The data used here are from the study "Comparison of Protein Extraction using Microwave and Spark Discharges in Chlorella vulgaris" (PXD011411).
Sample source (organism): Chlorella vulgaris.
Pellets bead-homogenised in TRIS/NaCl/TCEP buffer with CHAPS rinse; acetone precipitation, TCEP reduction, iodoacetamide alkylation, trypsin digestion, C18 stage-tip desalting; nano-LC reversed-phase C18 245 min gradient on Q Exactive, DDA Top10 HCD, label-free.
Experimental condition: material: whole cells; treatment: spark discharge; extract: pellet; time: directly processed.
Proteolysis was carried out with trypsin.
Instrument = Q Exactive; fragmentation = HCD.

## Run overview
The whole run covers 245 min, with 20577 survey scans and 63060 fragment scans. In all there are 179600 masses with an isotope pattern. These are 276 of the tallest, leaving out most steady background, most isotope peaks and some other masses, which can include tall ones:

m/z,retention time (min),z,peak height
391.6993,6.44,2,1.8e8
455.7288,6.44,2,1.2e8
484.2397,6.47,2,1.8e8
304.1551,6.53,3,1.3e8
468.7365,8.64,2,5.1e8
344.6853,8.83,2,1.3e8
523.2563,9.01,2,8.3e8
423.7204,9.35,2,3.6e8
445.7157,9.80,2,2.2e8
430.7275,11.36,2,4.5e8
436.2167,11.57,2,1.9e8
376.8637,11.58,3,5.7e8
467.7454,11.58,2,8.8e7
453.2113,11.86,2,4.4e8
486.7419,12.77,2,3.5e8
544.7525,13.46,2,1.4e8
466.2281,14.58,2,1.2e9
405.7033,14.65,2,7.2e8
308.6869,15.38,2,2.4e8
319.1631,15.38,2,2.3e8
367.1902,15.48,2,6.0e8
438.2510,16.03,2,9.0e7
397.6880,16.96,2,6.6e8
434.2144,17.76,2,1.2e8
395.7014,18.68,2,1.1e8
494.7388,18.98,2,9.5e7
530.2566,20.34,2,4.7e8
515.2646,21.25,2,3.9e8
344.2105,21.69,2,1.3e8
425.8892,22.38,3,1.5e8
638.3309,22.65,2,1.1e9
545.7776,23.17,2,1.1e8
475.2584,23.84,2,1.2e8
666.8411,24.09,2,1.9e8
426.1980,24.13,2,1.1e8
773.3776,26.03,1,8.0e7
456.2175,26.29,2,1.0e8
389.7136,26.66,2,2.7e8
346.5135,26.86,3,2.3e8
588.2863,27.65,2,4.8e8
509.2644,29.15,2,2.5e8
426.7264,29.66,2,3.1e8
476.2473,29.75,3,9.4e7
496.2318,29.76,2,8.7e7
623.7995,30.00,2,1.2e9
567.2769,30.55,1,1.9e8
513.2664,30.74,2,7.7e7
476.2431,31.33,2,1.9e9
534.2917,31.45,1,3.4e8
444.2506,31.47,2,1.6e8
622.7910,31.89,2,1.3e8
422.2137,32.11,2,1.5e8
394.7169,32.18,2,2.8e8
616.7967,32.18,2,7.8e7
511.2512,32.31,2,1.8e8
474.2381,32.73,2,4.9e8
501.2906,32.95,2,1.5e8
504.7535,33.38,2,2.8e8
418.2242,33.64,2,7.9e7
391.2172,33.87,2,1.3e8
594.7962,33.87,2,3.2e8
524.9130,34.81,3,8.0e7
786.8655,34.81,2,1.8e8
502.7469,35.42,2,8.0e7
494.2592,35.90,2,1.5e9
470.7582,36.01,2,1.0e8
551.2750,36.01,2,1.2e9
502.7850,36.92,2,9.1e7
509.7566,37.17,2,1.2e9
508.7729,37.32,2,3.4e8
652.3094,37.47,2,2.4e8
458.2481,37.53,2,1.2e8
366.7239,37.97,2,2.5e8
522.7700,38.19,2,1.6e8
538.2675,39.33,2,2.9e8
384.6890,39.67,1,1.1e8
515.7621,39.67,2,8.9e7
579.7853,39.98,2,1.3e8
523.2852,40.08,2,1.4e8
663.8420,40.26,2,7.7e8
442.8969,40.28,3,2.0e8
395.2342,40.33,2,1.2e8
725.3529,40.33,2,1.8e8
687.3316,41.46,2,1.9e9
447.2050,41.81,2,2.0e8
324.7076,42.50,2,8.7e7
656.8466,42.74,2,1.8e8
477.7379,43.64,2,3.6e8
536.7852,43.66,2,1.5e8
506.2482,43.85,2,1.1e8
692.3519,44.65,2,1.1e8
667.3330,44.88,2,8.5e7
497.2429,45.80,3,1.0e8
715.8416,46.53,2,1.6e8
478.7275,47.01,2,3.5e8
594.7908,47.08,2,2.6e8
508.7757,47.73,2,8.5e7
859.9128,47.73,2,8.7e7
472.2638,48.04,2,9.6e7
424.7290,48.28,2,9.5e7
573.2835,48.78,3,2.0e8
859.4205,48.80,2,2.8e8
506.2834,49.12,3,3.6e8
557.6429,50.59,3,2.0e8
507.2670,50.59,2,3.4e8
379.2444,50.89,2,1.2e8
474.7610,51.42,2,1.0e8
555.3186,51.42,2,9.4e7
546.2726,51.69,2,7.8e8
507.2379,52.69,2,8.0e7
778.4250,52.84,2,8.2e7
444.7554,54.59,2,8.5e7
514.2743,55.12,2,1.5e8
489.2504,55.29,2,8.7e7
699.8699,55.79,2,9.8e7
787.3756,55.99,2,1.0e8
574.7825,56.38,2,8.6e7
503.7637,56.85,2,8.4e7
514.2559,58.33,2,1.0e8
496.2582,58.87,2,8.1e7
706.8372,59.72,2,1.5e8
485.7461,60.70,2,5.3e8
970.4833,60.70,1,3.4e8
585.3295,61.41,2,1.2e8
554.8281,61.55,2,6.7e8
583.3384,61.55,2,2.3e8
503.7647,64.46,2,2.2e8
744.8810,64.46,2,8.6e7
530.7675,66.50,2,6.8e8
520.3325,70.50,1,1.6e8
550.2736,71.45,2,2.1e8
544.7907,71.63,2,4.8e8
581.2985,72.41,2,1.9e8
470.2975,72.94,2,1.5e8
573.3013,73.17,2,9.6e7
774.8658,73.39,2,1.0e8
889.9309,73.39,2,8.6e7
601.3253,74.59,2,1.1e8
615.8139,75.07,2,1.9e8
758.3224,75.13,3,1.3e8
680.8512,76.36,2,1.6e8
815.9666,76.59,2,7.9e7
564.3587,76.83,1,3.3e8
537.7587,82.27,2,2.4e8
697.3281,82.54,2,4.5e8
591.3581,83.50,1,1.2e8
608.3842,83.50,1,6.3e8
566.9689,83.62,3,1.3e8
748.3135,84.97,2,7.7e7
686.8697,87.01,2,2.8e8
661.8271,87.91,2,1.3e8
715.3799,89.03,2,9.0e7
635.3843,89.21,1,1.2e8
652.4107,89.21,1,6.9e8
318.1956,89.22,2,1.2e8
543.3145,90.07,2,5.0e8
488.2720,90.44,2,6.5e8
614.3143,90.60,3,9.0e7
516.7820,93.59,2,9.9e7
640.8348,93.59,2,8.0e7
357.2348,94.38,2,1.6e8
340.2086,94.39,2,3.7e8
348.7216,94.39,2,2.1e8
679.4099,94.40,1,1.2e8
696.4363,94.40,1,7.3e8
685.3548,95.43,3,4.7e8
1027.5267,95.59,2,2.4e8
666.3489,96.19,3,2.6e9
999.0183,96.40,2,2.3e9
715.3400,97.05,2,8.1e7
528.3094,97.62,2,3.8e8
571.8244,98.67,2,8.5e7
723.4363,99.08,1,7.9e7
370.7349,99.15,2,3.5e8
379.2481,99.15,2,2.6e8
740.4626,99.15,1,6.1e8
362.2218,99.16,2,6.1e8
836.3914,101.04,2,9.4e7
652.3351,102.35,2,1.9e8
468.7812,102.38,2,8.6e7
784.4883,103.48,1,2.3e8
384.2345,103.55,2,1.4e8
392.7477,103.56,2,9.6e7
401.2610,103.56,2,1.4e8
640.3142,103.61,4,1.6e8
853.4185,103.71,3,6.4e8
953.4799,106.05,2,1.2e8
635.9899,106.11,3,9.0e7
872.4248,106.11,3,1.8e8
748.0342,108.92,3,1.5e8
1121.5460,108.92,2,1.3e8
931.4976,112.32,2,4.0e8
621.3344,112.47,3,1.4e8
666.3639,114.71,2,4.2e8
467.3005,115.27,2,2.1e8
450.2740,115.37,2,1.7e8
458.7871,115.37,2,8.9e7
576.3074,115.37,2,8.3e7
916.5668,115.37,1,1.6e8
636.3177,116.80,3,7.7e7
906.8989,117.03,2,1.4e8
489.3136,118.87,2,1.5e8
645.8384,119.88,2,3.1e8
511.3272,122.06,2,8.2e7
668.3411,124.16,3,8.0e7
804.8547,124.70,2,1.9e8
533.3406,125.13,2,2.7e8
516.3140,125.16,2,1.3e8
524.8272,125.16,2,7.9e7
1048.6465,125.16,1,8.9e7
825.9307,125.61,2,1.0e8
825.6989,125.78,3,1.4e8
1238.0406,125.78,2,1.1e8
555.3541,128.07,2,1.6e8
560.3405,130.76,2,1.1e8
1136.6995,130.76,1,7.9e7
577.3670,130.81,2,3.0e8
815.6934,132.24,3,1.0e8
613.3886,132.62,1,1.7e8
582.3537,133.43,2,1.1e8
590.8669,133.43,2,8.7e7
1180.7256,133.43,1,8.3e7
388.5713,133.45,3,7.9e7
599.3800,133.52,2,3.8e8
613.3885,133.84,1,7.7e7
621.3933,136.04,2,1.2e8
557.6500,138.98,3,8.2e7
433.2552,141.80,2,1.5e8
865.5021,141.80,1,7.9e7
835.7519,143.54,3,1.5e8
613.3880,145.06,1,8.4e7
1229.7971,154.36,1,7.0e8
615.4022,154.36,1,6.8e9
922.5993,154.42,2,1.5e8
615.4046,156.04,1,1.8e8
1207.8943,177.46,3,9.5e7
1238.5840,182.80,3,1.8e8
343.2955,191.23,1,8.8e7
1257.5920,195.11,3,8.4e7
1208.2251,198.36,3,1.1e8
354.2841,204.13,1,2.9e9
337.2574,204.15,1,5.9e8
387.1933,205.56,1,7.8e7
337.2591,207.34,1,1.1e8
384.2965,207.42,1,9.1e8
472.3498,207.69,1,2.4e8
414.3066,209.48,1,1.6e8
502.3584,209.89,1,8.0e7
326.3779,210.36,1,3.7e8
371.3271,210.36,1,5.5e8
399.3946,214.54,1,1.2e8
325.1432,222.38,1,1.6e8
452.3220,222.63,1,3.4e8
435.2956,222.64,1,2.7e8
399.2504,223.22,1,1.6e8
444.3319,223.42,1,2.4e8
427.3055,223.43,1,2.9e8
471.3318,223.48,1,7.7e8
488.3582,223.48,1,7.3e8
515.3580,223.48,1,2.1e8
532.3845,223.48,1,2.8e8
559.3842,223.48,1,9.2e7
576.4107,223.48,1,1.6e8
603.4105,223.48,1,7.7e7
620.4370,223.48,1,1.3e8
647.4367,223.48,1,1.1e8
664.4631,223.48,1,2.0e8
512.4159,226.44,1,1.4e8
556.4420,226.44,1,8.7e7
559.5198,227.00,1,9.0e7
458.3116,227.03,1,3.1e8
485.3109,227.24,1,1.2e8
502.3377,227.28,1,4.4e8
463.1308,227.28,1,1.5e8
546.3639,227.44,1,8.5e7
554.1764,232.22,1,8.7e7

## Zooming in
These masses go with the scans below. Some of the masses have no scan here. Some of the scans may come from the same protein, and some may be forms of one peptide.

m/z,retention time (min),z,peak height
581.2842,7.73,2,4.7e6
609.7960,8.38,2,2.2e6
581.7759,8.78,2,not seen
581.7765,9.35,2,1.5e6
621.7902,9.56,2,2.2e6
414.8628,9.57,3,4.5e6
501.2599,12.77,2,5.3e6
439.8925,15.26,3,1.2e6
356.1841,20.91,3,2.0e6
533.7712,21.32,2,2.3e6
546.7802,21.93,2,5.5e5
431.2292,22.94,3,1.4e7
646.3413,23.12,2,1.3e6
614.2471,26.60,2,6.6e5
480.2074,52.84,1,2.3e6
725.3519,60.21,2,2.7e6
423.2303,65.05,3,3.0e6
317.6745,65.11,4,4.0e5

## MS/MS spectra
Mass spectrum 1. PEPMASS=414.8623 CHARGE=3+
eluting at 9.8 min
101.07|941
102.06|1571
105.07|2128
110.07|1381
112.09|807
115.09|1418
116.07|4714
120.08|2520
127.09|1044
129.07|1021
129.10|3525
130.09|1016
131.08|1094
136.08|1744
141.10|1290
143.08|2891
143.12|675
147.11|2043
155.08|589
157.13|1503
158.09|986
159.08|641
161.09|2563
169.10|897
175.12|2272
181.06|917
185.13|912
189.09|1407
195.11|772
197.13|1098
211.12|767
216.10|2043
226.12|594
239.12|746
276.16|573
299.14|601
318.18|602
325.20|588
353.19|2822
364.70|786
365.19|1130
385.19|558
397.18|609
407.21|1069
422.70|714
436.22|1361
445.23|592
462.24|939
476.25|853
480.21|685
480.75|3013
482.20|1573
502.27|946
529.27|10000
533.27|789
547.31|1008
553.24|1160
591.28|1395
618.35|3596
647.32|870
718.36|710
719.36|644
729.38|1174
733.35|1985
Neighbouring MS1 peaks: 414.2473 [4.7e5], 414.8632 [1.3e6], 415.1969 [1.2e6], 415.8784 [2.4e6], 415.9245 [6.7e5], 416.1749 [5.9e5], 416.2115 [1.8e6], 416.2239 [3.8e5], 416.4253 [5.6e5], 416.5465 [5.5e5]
Peptide call: HTNEAVDSAGNK (confidence 90%)
Marked peaks:
102.06: immonium E
110.07: immonium H
129.10: y1-H2O
130.09: y1-NH3
131.08: y2²⁺
147.11: y1
195.11: y4²⁺
211.12: a2
239.12: b2
318.18: y3
476.25: y5
482.20: b4
553.24: b5
591.28: y6

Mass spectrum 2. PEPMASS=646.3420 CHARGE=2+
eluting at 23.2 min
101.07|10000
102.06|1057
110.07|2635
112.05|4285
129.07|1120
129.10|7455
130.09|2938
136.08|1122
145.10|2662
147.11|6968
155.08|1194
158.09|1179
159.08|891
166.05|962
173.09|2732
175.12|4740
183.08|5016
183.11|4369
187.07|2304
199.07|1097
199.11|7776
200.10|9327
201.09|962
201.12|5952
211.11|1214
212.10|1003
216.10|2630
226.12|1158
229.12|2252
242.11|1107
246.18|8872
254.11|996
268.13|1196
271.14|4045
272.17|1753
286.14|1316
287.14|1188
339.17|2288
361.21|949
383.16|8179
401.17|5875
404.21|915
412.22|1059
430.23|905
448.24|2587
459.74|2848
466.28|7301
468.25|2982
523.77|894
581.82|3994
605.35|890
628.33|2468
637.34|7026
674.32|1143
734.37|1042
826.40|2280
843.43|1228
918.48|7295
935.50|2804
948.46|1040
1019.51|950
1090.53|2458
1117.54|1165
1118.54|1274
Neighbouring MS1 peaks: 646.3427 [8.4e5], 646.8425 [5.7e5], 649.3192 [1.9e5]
Peptide call: EVQPSERPPPR (confidence 99%)
Marked peaks:
101.07: immonium Q
102.06: a1
158.09: y1-NH3
175.12: y1
201.12: a2
211.11: b2-H2O
229.12: b2
272.17: y2
339.17: b3-H2O
459.74: y8-NH3²⁺
466.28: y4
468.25: y8²⁺
523.77: y9-NH3²⁺
581.82: y10²⁺
605.35: y5-NH3
637.34: p-H2O²⁺
826.40: b7
918.48: y8-NH3
935.50: y8
1117.54: b10
1118.54: b10 iso1

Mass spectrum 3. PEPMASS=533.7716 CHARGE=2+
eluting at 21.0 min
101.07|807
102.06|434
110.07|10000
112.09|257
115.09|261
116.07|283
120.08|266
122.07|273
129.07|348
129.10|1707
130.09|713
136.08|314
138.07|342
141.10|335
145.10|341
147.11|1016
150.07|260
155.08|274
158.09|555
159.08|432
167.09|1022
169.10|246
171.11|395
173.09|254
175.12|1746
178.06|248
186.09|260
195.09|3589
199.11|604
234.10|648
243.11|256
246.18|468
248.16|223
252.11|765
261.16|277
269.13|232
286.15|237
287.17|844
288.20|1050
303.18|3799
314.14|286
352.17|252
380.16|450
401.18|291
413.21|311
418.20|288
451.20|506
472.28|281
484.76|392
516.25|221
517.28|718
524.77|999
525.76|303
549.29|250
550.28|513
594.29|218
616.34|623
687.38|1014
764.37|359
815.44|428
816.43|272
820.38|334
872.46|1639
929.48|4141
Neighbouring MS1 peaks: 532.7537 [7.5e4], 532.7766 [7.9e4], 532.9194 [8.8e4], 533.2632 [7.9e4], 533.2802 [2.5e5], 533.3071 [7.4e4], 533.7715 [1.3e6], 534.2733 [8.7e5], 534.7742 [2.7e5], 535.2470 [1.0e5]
Peptide call: HGGQAVVDGAR (confidence 99%)
Marked peaks:
101.07: immonium Q
110.07: immonium H
112.09: immonium R-NH3
129.07: GA internal
158.09: y1-NH3
167.09: a2
171.11: AV internal
175.12: y1
186.09: GQ internal
195.09: b2
234.10: b3-H2O
243.11: GGQ internal
252.11: b3
286.15: y3-NH3
303.18: y3
314.14: GGQA internal
352.17: a4
380.16: b4
401.18: y4-NH3
418.20: y4
451.20: b5
517.28: y5
524.77: p-H2O²⁺
550.28: b6
616.34: y6
687.38: y7
764.37: b8
815.44: y8
872.46: y9
929.48: y10

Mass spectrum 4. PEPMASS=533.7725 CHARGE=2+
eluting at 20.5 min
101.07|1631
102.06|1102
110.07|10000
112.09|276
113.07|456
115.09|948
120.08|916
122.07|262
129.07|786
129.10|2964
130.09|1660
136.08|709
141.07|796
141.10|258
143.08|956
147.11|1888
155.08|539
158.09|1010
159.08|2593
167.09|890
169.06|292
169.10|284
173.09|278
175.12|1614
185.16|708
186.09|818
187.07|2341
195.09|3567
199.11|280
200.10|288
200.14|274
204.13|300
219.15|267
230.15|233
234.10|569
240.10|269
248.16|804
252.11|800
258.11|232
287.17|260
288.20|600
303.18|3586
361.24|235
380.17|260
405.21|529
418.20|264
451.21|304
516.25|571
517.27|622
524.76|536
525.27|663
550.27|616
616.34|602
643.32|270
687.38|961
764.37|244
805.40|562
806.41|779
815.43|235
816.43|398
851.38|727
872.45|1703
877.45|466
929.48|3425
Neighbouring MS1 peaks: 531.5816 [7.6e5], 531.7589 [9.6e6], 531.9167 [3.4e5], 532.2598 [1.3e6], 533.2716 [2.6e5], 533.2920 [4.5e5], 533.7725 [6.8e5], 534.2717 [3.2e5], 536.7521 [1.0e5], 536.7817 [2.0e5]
Same precursor as scan 3. Recurring here: that scan's y3, y4, y5, y6, y7, y8, y9 and y10.
Peptide call: HGGQAVVDGAR (confidence 99%)
Marked peaks:
101.07: immonium Q
110.07: immonium H
112.09: immonium R-NH3
129.07: GA internal
158.09: y1-NH3
167.09: a2
175.12: y1
186.09: GQ internal
195.09: b2
200.10: QA internal
234.10: b3-H2O
252.11: b3
303.18: y3
380.17: b4
418.20: y4
451.21: b5
517.27: y5
524.76: p-H2O²⁺
525.27: p-H2O²⁺ iso1
550.27: b6
616.34: y6
687.38: y7
764.37: b8
815.43: y8
872.45: y9
929.48: y10

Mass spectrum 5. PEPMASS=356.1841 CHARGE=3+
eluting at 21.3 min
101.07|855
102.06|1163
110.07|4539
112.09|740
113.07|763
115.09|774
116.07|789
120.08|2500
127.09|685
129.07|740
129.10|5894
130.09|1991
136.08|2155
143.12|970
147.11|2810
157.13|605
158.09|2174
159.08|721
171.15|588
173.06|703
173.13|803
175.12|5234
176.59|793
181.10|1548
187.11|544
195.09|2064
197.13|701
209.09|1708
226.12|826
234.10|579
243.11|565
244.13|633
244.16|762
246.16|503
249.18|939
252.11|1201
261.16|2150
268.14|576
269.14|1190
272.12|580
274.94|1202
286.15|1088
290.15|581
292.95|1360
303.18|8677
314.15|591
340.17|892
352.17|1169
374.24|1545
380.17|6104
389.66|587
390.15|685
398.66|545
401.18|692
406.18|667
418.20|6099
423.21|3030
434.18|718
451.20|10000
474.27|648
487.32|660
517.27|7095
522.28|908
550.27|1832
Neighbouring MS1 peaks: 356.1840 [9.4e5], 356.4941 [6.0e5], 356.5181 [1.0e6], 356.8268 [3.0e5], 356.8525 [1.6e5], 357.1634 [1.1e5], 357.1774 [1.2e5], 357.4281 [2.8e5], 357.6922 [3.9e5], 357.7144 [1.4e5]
Same neutral mass as scan 4, in a different charge state. Shared peaks include that scan's b3, b4, b5, b6, y1, y3, y4 and y5.
Peptide call: HGGQAVVDGAR (confidence 99%)
Marked peaks:
101.07: immonium Q
110.07: immonium H
112.09: immonium R-NH3
129.07: GA internal
158.09: y1-NH3
173.06: DG internal
175.12: y1
195.09: b2
234.10: b3-H2O
243.11: GGQ internal
246.16: y2
252.11: b3
272.12: VDG internal
286.15: y3-NH3
303.18: y3
314.15: GGQA internal
352.17: a4
380.17: b4
401.18: y4-NH3
418.20: y4
423.21: a5
434.18: b5-NH3
451.20: b5
517.27: y5
522.28: a6
550.27: b6

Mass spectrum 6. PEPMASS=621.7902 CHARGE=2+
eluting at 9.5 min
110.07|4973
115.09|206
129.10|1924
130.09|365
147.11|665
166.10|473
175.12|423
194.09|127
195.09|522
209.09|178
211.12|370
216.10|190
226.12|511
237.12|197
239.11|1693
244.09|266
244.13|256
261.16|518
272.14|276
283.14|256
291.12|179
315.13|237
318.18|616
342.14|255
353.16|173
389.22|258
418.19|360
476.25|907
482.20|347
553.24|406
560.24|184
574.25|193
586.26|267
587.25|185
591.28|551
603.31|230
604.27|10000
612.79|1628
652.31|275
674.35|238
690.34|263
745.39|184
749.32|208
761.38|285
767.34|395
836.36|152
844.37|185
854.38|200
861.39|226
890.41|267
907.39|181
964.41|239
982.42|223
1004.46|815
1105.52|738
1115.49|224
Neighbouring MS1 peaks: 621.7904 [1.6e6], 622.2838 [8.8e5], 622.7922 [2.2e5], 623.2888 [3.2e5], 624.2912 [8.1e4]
Same neutral mass as scan 1, at another charge and at about the same time. The peaks in common include scan 1's b2, b4, b5, y1, y3, y5 and y6.
Peptide call: HTNEAVDSAGNK (confidence 99%)
Marked peaks:
110.07: immonium H
129.10: y1-H2O
130.09: y1-NH3
147.11: y1
211.12: a2
216.10: TN internal
239.11: b2
244.09: NE internal
244.13: y2-NH3
261.16: y2
315.13: NEA internal
318.18: y3
353.16: b3
389.22: y4
476.25: y5
482.20: b4
553.24: b5
574.25: y6-NH3
591.28: y6
612.79: p-H2O²⁺
652.31: b6
690.34: y7
749.32: b7-H2O
761.38: y8
767.34: b7
836.36: b8-H2O
907.39: b9-H2O
964.41: b10-H2O
982.42: b10
1004.46: y10
1105.52: y11

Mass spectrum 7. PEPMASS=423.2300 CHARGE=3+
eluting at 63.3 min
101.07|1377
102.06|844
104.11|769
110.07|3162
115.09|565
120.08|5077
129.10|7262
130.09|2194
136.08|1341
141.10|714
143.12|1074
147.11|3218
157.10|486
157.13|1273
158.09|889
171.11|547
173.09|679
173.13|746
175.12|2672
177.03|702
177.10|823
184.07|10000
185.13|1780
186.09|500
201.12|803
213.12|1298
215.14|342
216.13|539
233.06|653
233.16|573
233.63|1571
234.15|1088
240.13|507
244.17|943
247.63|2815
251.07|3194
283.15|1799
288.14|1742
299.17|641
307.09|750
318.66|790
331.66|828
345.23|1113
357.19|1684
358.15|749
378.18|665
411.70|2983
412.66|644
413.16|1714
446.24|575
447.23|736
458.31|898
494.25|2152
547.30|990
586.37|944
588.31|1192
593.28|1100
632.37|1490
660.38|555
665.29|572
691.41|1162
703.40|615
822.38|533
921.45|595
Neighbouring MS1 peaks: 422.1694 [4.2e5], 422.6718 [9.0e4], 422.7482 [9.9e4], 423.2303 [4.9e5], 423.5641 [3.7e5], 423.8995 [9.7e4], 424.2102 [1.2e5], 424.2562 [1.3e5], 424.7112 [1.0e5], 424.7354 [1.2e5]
Peptide call: RAEHAAEGVLSK (confidence 99%)
Marked peaks:
102.06: immonium E
110.07: immonium H
129.10: y1-H2O
130.09: y1-NH3
147.11: y1
215.14: y4-NH3²⁺
216.13: y2-H2O
234.15: y2
247.63: b4²⁺
283.15: b5²⁺
318.66: b6²⁺
357.19: b3
411.70: b8²⁺
494.25: b4
632.37: y6
703.40: y7
822.38: b8
921.45: b9

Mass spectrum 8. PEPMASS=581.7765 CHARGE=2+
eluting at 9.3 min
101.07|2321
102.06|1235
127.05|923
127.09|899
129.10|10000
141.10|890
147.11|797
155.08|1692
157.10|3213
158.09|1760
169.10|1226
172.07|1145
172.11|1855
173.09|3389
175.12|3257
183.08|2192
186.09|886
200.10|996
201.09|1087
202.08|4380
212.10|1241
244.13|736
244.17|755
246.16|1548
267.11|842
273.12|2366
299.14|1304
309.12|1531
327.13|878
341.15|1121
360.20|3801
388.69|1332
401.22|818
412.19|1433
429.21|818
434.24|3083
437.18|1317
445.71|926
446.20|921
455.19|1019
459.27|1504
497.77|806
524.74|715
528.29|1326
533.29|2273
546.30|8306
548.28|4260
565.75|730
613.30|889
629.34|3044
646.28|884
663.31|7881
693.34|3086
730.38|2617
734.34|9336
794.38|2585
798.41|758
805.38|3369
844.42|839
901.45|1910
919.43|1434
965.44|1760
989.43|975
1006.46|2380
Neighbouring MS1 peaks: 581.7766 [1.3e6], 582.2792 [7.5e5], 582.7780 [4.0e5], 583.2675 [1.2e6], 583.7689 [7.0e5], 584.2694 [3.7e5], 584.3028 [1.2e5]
Peptide call: GVSNAAN[Deamidated]NSATR (confidence 95%)
Marked peaks:
129.10: a2
155.08: AT-H2O internal
157.10: b2
158.09: y1-NH3
173.09: AT internal
175.12: y1
186.09: NA internal
202.08: SN internal
244.13: b3
273.12: SNA internal
341.15: b4-NH3
401.22: a5
412.19: b5-NH3
429.21: b5
434.24: y4
548.28: y5
646.28: y6-NH3
663.31: y6
734.34: y7
805.38: y8
919.43: y9
989.43: y10-NH3
1006.46: y10

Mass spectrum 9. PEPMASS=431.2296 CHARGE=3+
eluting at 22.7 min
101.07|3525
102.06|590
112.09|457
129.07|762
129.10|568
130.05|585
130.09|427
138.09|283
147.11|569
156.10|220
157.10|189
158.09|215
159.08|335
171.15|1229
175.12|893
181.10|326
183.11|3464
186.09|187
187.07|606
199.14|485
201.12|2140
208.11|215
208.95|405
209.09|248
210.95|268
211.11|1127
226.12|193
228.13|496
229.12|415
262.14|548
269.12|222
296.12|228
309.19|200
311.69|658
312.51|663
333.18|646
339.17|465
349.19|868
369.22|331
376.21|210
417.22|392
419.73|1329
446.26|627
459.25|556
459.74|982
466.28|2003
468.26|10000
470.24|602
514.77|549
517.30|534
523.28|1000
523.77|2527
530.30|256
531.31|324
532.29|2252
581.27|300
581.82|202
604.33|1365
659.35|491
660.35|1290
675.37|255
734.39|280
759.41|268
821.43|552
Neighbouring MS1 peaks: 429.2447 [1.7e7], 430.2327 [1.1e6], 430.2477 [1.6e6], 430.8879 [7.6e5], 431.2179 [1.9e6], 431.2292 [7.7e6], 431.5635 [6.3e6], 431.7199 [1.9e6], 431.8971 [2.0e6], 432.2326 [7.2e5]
Same neutral mass as scan 2, in a different charge state and at about the same time. The peaks in common include that scan's b2, y1, y4, y8²⁺ and y10²⁺.
Peptide call: EVQPSERPPPR (confidence 99%)
Marked peaks:
101.07: immonium Q
102.06: a1
112.09: immonium R-NH3
158.09: y1-NH3
175.12: y1
201.12: a2
211.11: b2-H2O
226.12: QP internal
228.13: VQ internal
229.12: b2
311.69: y5²⁺
312.51: y8³⁺
339.17: b3-H2O
369.22: y3
376.21: y6²⁺
419.73: y7²⁺
459.25: y8-H2O²⁺
459.74: y8-NH3²⁺
466.28: y4
468.26: y8²⁺
470.24: PSER internal
523.28: y9-H2O²⁺
523.77: y9-NH3²⁺
532.29: y9²⁺
581.82: y10²⁺
734.39: y6-NH3
821.43: y7-NH3

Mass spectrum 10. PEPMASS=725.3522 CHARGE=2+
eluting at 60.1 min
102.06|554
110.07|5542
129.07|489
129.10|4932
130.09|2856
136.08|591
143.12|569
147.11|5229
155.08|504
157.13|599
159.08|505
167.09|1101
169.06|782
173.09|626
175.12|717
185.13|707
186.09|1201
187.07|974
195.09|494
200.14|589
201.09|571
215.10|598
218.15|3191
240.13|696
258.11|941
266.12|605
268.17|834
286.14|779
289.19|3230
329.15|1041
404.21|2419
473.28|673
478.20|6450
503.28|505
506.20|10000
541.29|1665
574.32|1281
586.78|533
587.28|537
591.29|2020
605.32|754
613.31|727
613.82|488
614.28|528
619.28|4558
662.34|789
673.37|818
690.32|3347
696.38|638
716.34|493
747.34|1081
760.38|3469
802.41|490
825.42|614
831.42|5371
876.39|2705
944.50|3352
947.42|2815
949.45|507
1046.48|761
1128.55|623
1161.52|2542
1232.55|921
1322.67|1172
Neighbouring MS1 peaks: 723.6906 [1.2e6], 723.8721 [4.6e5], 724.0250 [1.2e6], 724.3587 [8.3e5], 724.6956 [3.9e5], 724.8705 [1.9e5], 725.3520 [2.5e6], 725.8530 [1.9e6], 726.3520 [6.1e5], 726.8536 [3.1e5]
Peptide call: [Gln->pyro-Glu]-QEAGHLAGEAVDAAK (confidence 99%)
Marked peaks:
102.06: immonium E
110.07: immonium H
129.07: AG internal
129.10: y1-H2O
130.09: y1-NH3
147.11: y1
157.13: LA-CO internal
159.08: GE-CO internal
167.09: GH-CO internal
169.06: GE-H2O internal
173.09: EA-CO internal
185.13: LA internal
187.07: GE internal
195.09: GH internal
200.14: y2-H2O
201.09: EA internal
215.10: VD internal
218.15: y2
258.11: EAG internal
266.12: AGH internal
286.14: AVD internal
289.19: y3
329.15: AGEA internal
404.21: y4
478.20: a5
503.28: y5
506.20: b5
541.29: y11²⁺
574.32: y6
591.29: a6
605.32: y13²⁺
619.28: b6
690.32: b7
716.34: p-H2O²⁺
747.34: b8
760.38: y8
831.42: y9
876.39: b9
944.50: y10
947.42: b10
1046.48: b11
1161.52: b12
1232.55: b13

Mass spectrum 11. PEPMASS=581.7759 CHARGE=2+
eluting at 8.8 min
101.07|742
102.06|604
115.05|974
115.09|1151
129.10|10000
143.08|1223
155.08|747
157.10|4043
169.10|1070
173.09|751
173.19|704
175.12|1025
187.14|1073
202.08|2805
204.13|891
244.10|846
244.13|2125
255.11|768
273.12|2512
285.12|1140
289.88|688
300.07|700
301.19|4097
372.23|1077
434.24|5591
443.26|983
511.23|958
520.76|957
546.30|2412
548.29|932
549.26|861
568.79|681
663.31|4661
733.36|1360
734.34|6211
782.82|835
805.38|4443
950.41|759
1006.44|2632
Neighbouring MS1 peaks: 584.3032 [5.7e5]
Same precursor as scan 8. A modification may sit on another residue here, which would move the fragments between the two sites. The peaks in common include that scan's b2, b3, y1, y4, y6, y7, y8 and y10.
Peptide call: GVSNAANN[Deamidated]SATR (confidence 90%) / GVSNAAN[Deamidated]NSATR (confidence 5%)
Positional isomers that this scan does not fully resolve.
Marked peaks (best match):
115.09: AA-CO internal
129.10: a2
143.08: AA internal
155.08: AT-H2O internal
157.10: b2
173.09: AT internal
175.12: y1
202.08: SN internal
244.13: b3
255.11: SNA-H2O internal
273.12: SNA internal
434.24: y4
549.26: y5
663.31: y6
734.34: y7
805.38: y8
1006.44: y10

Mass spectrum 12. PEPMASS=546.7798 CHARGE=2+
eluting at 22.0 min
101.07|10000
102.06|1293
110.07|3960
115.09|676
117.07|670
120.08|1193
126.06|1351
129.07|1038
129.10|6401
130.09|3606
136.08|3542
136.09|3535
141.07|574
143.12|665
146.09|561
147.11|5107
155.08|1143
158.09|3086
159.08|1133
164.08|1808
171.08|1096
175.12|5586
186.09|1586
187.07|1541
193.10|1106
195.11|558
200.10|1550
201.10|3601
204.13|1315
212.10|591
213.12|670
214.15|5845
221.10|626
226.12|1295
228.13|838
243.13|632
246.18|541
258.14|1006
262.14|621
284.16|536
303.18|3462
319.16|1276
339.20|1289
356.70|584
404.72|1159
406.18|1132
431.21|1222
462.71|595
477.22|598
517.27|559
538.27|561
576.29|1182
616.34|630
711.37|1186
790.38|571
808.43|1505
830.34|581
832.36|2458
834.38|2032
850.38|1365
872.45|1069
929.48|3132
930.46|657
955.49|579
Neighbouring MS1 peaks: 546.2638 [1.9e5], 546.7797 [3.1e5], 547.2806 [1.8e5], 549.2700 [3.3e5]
Against scan 5, this peptide measures about 26.01 Da heavier. Shared peaks include that scan's y1, y3 and y5. Moved by the same mass: that scan's b2 to 221.10, b4 to 406.18, b5 to 477.22, b6 to 576.29.
Peptide call: [Delta:H(2)C(2)]-HGGQAVVDGAR (confidence 75%)
Marked peaks:
101.07: immonium Q
110.07: immonium H
136.09: a1
158.09: y1-NH3
164.08: b1
175.12: y1
221.10: b2
303.18: y3
406.18: b4
477.22: b5
517.27: y5
538.27: p-NH3²⁺
576.29: b6
616.34: y6
790.38: b8
872.45: y9
929.48: y10

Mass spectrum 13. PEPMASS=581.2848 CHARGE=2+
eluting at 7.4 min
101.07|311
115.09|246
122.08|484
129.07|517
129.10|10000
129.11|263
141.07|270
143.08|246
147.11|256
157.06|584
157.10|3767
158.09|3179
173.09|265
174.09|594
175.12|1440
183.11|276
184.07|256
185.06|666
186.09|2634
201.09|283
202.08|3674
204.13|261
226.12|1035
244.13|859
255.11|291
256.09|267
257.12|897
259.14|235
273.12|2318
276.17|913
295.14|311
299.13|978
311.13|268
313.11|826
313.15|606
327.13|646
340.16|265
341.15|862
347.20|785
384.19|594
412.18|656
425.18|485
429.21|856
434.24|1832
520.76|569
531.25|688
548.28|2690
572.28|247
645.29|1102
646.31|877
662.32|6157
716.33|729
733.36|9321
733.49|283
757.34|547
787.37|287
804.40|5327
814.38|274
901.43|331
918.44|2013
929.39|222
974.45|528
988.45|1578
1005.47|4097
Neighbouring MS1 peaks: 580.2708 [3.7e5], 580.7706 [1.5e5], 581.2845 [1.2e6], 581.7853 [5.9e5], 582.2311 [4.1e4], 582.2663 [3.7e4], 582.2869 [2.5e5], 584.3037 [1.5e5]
Compared with scan 11, this peptide measures about 0.98 Da lighter. The peaks in common include scan 11's b2, b3, y1 and y4. Moved by the same mass: scan 11's y5 to 548.28, y6 to 662.32, y7 to 733.36, y8 to 804.40, y10 to 1005.47.
Peptide call: GVSNAANNSATR (confidence 99%)
Marked peaks:
115.09: AA-CO internal
129.10: a2
129.11: immonium R
143.08: AA internal
157.10: b2
158.09: y1-NH3
173.09: AT internal
174.09: SN-CO internal
175.12: y1
184.07: SN-H2O internal
186.09: NA internal
202.08: SN internal
226.12: b3-H2O
244.13: b3
255.11: SNA-H2O internal
257.12: NAA internal
259.14: y2-NH3
273.12: SNA internal
276.17: y2
340.16: b4-H2O
341.15: b4-NH3
347.20: y3
412.18: b5-NH3
429.21: b5
434.24: y4
531.25: y5-NH3
548.28: y5
572.28: p-H2O²⁺
645.29: y6-NH3
662.32: y6
716.33: y7-NH3
733.36: y7
787.37: y8-NH3
804.40: y8
918.44: y9
988.45: y10-NH3
1005.47: y10

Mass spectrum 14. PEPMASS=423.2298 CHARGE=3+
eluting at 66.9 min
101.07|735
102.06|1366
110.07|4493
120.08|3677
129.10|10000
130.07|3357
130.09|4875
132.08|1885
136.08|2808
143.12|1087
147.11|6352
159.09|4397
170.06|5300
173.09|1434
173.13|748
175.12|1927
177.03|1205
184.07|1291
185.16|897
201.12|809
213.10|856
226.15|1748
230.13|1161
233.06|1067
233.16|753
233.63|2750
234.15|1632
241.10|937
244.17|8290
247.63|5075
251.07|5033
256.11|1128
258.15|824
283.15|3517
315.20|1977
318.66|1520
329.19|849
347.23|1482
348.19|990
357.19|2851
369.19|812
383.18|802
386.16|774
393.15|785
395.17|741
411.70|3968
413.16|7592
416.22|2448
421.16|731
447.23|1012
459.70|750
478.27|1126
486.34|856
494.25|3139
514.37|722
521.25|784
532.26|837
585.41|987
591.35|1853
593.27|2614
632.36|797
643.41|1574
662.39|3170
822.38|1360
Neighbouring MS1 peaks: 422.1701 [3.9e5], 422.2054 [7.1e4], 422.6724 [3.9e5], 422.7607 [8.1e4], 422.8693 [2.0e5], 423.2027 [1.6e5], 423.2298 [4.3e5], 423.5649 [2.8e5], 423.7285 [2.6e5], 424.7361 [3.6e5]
The same precursor as scan 7, but 4 min later. Shared peaks include that scan's b4²⁺, b5²⁺, b6²⁺, b8, b8²⁺, y1, y2 and y6.
Peptide call: RAEHAAEGVLSK (confidence 99%)
Marked peaks:
102.06: immonium E
110.07: immonium H
129.10: y1-H2O
130.09: y1-NH3
147.11: y1
234.15: y2
247.63: b4²⁺
283.15: b5²⁺
318.66: b6²⁺
329.19: a3
347.23: y3
357.19: b3
383.18: b7²⁺
411.70: b8²⁺
494.25: b4
632.36: y6
822.38: b8

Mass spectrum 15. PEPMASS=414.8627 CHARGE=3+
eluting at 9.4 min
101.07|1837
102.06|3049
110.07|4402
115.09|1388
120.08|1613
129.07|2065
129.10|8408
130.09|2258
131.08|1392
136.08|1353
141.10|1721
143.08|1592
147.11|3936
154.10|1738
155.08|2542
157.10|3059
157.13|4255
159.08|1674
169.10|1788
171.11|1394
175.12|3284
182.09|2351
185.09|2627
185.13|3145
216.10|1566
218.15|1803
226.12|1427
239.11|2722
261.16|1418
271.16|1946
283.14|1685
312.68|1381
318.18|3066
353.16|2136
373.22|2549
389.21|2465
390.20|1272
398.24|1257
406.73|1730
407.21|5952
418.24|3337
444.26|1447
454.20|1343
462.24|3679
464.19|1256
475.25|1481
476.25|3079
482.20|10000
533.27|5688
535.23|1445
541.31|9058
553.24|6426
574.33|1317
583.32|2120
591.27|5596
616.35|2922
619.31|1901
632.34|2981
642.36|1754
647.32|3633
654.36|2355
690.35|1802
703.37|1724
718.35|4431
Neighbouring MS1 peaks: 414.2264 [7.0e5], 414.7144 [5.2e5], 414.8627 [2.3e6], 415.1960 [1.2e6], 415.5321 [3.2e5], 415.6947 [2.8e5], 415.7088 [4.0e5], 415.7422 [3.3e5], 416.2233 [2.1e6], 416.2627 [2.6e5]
The same neutral mass as scan 6, in a different charge state and at about the same time. The peaks in common include that scan's b5, y1, y2, y3, y4, y5, y6 and y7.
Peptide call: HTNEAVDSAGNK (confidence 99%)
Marked peaks:
102.06: immonium E
110.07: immonium H
129.10: y1-H2O
130.09: y1-NH3
131.08: y2²⁺
147.11: y1
216.10: SAG internal
239.11: b2
261.16: y2
318.18: y3
353.16: b3
389.21: y4
454.20: b9-H2O²⁺
464.19: b4-H2O
476.25: y5
482.20: b4
535.23: b5-H2O
553.24: b5
591.27: y6
690.35: y7

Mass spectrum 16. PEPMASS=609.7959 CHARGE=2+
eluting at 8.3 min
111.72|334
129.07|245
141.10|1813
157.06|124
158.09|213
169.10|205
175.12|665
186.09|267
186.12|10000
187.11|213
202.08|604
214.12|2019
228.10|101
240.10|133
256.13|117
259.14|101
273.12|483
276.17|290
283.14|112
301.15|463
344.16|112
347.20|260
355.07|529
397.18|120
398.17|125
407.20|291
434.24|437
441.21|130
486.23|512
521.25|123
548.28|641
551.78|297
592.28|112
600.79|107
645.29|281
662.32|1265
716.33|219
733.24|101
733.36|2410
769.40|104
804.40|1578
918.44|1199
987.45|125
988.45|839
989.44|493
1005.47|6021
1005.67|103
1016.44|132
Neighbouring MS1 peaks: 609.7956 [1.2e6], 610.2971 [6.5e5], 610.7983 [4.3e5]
Against scan 13, this peptide measures about 57.02 Da heavier. The peaks in common include that scan's y3, y4, y5, y6, y7, y8, y9 and y10. Shifted by that mass: scan 13's b2 to 214.12, b3 to 301.15, b5 to 486.23.
Peptide call: [Carbamidomethyl]-GVSNAANNSATR (confidence 65%)
Marked peaks:
158.09: y1-NH3
169.10: VS-H2O internal
175.12: y1
186.09: NA internal
186.12: a2
187.11: VS internal
202.08: SN internal
214.12: b2
259.14: y2-NH3
273.12: SNA internal
276.17: y2
283.14: b3-H2O
301.15: b3
344.16: SNAA internal
347.20: y3
397.18: b4-H2O
398.17: b4-NH3
434.24: y4
486.23: b5
548.28: y5
600.79: p-H2O²⁺
645.29: y6-NH3
662.32: y6
716.33: y7-NH3
733.36: y7
804.40: y8
918.44: y9
987.45: y10-H2O
988.45: y10-NH3
1005.47: y10

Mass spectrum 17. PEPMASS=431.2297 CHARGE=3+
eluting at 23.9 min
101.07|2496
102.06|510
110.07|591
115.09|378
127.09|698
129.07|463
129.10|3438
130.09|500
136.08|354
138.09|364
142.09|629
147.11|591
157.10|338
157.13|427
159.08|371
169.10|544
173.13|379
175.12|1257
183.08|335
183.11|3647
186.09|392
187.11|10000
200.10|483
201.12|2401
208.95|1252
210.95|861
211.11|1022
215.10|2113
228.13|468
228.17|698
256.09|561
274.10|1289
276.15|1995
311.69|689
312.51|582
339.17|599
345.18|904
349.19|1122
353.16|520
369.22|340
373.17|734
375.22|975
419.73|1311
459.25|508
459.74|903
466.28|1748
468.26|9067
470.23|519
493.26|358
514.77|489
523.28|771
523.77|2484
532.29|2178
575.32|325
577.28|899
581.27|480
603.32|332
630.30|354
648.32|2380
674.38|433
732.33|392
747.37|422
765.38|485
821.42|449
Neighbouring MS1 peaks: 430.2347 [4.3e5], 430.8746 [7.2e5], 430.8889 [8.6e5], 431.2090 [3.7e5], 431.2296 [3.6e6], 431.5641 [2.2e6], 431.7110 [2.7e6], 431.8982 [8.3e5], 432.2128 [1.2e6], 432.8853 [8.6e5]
The same precursor as scan 9. The peaks in common include scan 9's y1, y3, y4, y5²⁺, y7²⁺, y8²⁺, y8³⁺ and y9²⁺.
Peptide call: EVQPSERPPPR (confidence 99%)
Marked peaks:
101.07: immonium Q
102.06: a1
175.12: y1
201.12: a2
211.11: b2-H2O
311.69: y5²⁺
312.51: y8³⁺
339.17: b3-H2O
369.22: y3
419.73: y7²⁺
459.25: y8-H2O²⁺
459.74: y8-NH3²⁺
466.28: y4
468.26: y8²⁺
470.23: PSER internal
523.28: y9-H2O²⁺
523.77: y9-NH3²⁺
532.29: y9²⁺
821.42: y7-NH3

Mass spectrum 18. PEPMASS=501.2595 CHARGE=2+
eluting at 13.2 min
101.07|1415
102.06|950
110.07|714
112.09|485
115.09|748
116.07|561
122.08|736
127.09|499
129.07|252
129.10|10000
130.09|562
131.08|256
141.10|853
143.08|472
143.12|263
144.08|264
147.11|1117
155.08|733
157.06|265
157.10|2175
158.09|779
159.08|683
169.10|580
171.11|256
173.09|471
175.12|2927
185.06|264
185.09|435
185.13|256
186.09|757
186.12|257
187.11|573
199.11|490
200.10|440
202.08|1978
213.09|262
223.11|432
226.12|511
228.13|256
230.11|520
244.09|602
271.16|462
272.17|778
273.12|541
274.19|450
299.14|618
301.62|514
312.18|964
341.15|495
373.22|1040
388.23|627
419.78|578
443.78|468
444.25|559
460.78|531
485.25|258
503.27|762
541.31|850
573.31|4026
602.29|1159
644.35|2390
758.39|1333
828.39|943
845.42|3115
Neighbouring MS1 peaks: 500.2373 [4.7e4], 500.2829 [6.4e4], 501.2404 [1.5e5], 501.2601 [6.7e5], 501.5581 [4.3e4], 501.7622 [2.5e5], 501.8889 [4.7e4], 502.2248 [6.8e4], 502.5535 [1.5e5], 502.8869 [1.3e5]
Peptide call: GVSNAANNVR (confidence 99%)
Marked peaks:
112.09: immonium R-NH3
115.09: AA-CO internal
129.10: a2
143.08: AA internal
157.10: b2
158.09: y1-NH3
169.10: VS-H2O internal
175.12: y1
186.09: NA internal
187.11: VS internal
202.08: SN internal
226.12: b3-H2O
273.12: SNA internal
274.19: y2
341.15: b4-NH3
388.23: y3
485.25: y4-NH3
573.31: y5
644.35: y6
758.39: y7
828.39: y8-NH3
845.42: y8

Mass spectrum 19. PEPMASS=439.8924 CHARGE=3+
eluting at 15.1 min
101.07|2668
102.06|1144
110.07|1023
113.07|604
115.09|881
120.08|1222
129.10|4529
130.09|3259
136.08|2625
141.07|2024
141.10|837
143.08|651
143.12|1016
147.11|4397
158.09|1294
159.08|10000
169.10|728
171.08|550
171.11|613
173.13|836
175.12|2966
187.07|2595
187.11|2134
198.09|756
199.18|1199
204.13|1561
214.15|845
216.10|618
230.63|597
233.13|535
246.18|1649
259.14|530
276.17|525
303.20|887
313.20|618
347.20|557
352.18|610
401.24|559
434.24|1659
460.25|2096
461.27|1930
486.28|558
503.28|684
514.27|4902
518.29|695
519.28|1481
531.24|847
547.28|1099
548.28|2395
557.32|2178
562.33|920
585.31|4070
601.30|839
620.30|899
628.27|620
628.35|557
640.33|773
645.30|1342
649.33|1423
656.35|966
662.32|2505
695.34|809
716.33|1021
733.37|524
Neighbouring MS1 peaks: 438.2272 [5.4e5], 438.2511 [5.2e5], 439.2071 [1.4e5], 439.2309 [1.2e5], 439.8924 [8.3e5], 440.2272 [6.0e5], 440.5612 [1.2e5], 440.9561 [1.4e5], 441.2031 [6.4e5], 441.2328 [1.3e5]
Compared with scan 13, this peptide measures about 156.10 Da heavier. Recurring here: scan 13's y1, y2, y3, y4, y5, y6 and y7. Moved by the same mass: that scan's b2 to 313.20 (b3 here), b5 to 585.31 (b6 here).
Peptide call: RGVSNAANNSATR (confidence 99%)
Marked peaks:
158.09: y1-NH3
175.12: y1
259.14: y2-NH3
276.17: y2
313.20: b3
347.20: y3
434.24: y4
514.27: b5
548.28: y5
557.32: a6
585.31: b6
628.35: a7
645.30: y6-NH3
656.35: b7
662.32: y6
716.33: y7-NH3
733.37: y7

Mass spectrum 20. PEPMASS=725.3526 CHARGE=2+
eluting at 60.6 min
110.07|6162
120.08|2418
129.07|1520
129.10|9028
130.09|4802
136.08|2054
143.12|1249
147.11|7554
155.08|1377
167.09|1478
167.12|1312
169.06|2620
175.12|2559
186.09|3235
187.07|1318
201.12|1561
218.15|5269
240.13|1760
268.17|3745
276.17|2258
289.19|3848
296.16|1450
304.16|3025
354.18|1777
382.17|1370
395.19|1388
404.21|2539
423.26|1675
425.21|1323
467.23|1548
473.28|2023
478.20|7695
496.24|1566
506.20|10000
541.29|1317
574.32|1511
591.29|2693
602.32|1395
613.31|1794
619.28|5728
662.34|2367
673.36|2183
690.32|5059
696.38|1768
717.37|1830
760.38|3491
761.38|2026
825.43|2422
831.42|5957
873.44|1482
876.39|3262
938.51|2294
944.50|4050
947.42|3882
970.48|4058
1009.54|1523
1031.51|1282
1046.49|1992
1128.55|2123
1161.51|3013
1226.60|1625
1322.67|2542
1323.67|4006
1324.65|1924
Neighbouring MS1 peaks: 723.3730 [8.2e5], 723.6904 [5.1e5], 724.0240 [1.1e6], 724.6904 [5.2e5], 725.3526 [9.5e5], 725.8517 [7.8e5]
The same precursor as scan 10. Recurring here: scan 10's y2, y3, y4, y6, y8, y9, y10 and y11²⁺.
Peptide call: [Gln->pyro-Glu]-QEAGHLAGEAVDAAK (confidence 99%)
Marked peaks:
110.07: immonium H
129.07: AG internal
129.10: y1-H2O
130.09: y1-NH3
147.11: y1
169.06: GE-H2O internal
187.07: GE internal
201.12: y2-NH3
218.15: y2
289.19: y3
404.21: y4
478.20: a5
506.20: b5
541.29: y11²⁺
574.32: y6
591.29: a6
619.28: b6
690.32: b7
760.38: y8
831.42: y9
876.39: b9
944.50: y10
947.42: b10
1046.49: b11
1161.51: b12

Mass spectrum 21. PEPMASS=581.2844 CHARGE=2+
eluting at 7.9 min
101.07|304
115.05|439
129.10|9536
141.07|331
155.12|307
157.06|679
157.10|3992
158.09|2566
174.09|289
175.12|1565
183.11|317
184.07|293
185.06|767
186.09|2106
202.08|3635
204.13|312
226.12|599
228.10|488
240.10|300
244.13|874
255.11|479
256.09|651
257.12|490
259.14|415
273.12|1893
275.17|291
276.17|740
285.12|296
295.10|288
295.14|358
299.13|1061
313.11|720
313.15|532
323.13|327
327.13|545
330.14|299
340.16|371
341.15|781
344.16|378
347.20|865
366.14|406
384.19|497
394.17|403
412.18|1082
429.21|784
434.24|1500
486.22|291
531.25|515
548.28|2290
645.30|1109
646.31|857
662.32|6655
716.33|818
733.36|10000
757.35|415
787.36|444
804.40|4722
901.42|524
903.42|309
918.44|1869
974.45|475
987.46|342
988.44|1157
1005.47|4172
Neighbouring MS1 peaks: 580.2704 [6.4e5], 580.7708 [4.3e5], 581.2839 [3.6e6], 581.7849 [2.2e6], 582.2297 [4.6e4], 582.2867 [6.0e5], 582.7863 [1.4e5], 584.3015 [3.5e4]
The same precursor as scan 13. Recurring here: that scan's y3, y4, y5, y6, y7, y8, y9 and y10.
Peptide call: GVSNAANNSATR (confidence 99%)
Marked peaks:
129.10: a2
157.10: b2
158.09: y1-NH3
174.09: SN-CO internal
175.12: y1
184.07: SN-H2O internal
186.09: NA internal
202.08: SN internal
226.12: b3-H2O
244.13: b3
255.11: SNA-H2O internal
257.12: NAA internal
259.14: y2-NH3
273.12: SNA internal
276.17: y2
340.16: b4-H2O
341.15: b4-NH3
344.16: SNAA internal
347.20: y3
412.18: b5-NH3
429.21: b5
434.24: y4
531.25: y5-NH3
548.28: y5
645.30: y6-NH3
662.32: y6
716.33: y7-NH3
733.36: y7
787.36: y8-NH3
804.40: y8
901.42: y9-NH3
918.44: y9
987.46: b11
988.44: y10-NH3
1005.47: y10

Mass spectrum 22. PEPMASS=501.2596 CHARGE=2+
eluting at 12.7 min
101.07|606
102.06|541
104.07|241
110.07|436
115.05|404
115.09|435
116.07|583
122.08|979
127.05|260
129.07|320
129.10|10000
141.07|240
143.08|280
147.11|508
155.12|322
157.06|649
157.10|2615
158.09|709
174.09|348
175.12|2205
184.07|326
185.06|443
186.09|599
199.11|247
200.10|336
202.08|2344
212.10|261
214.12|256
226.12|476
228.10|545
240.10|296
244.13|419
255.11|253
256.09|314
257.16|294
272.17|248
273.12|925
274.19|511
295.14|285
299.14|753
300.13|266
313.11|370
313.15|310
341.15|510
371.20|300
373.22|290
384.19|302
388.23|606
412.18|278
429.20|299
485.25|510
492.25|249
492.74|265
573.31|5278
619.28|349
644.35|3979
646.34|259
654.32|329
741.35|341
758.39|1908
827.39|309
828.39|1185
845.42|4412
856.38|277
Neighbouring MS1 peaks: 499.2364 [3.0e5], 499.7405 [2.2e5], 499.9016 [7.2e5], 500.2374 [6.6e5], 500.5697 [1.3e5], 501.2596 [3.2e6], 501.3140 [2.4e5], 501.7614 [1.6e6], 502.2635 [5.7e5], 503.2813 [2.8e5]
Same precursor as scan 18. Recurring here: scan 18's b2, y1, y2, y3, y5, y6, y7 and y8.
Peptide call: GVSNAANNVR (confidence 99%)
Marked peaks:
115.09: AA-CO internal
129.10: a2
143.08: AA internal
157.10: b2
158.09: y1-NH3
174.09: SN-CO internal
175.12: y1
184.07: SN-H2O internal
186.09: NA internal
202.08: SN internal
214.12: NV internal
226.12: b3-H2O
244.13: b3
255.11: SNA-H2O internal
257.16: y2-NH3
273.12: SNA internal
274.19: y2
300.13: ANN internal
341.15: b4-NH3
371.20: y3-NH3
388.23: y3
412.18: b5-NH3
429.20: b5
485.25: y4-NH3
492.74: p-NH3²⁺
573.31: y5
644.35: y6
758.39: y7
828.39: y8-NH3
845.42: y8

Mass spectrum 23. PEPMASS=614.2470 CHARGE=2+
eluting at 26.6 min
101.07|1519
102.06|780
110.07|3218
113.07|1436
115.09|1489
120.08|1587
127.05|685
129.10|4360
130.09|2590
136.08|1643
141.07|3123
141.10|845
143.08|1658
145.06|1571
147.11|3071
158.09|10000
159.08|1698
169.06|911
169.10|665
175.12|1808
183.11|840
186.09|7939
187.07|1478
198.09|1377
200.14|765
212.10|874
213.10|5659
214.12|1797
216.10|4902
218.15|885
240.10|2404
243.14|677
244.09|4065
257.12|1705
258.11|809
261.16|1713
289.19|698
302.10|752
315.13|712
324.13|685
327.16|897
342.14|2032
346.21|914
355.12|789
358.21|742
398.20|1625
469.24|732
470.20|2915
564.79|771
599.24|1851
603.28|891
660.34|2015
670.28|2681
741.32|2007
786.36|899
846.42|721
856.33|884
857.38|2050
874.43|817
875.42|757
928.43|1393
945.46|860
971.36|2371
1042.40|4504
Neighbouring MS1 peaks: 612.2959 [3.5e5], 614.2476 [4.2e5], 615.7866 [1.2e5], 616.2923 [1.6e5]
Peptide call: NAADDAAEGAEHG (confidence 99%)
Marked peaks:
102.06: immonium E
110.07: immonium H
115.09: AA-CO internal
143.08: AA internal
158.09: a2
159.08: AD-CO internal
169.06: b2-NH3
186.09: b2
187.07: AD internal
213.10: y2
240.10: b3-NH3
257.12: b3
258.11: AAD internal
302.10: ADD internal
324.13: y3-H2O
342.14: y3
355.12: b4-NH3
470.20: y5
599.24: y6
670.28: y7
741.32: y8
856.33: y9
971.36: y10
1042.40: y11

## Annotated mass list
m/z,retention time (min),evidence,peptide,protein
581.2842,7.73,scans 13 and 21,GVSNAANNSATR,Uncharacterized protein (A0A9D4U0A9)
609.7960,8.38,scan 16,[Carbamidomethyl]-GVSNAANNSATR (uncertain),"Uncharacterized protein (A0A9D4U0A9), if the peptide is right"
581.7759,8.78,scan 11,GVSNAANN[Deamidated]SATR (site uncertain),Uncharacterized protein (A0A9D4U0A9)
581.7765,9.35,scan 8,GVSNAAN[Deamidated]NSATR,Uncharacterized protein (A0A9D4U0A9)
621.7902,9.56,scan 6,HTNEAVDSAGNK,Uncharacterized protein (A0A9D4U0A9)
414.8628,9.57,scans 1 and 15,HTNEAVDSAGNK,Uncharacterized protein (A0A9D4U0A9)
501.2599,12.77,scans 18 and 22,GVSNAANNVR,a variant or close relative of Uncharacterized protein (A0A9D4U0A9)
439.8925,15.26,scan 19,RGVSNAANNSATR,Uncharacterized protein (A0A9D4U0A9)
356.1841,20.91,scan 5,HGGQAVVDGAR,Uncharacterized protein (A0A9D4U0A9)
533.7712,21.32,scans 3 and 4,HGGQAVVDGAR,Uncharacterized protein (A0A9D4U0A9)
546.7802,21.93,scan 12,[Delta:H(2)C(2)]-HGGQAVVDGAR (uncertain),"Uncharacterized protein (A0A9D4U0A9), if the peptide is right"
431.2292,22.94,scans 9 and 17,EVQPSERPPPR,Uncharacterized protein (A0A9D4U0A9)
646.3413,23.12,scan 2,EVQPSERPPPR,Uncharacterized protein (A0A9D4U0A9)
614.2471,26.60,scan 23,NAADDAAEGAEHG,Uncharacterized protein (A0A9D4U0A9)
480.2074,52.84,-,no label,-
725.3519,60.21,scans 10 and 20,[Gln->pyro-Glu]-QEAGHLAGEAVDAAK,Uncharacterized protein (A0A9D4U0A9)
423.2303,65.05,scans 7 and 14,RAEHAAEGVLSK,Uncharacterized protein (A0A9D4U0A9)
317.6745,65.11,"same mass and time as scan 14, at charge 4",RAEHAAEGVLSK,Uncharacterized protein (A0A9D4U0A9)

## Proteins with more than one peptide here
- Scans 1, 2, 3, 4, 5, 6, 7, 8, 9, 10, 11, 13, 14, 15, 17, 18, 19, 20, 21, 22 and 23: 9 peptides of Uncharacterized protein (D9Q98_001400, A0A9D4U0A9) or of its close relatives. Scans 12 and 16 may belong here too.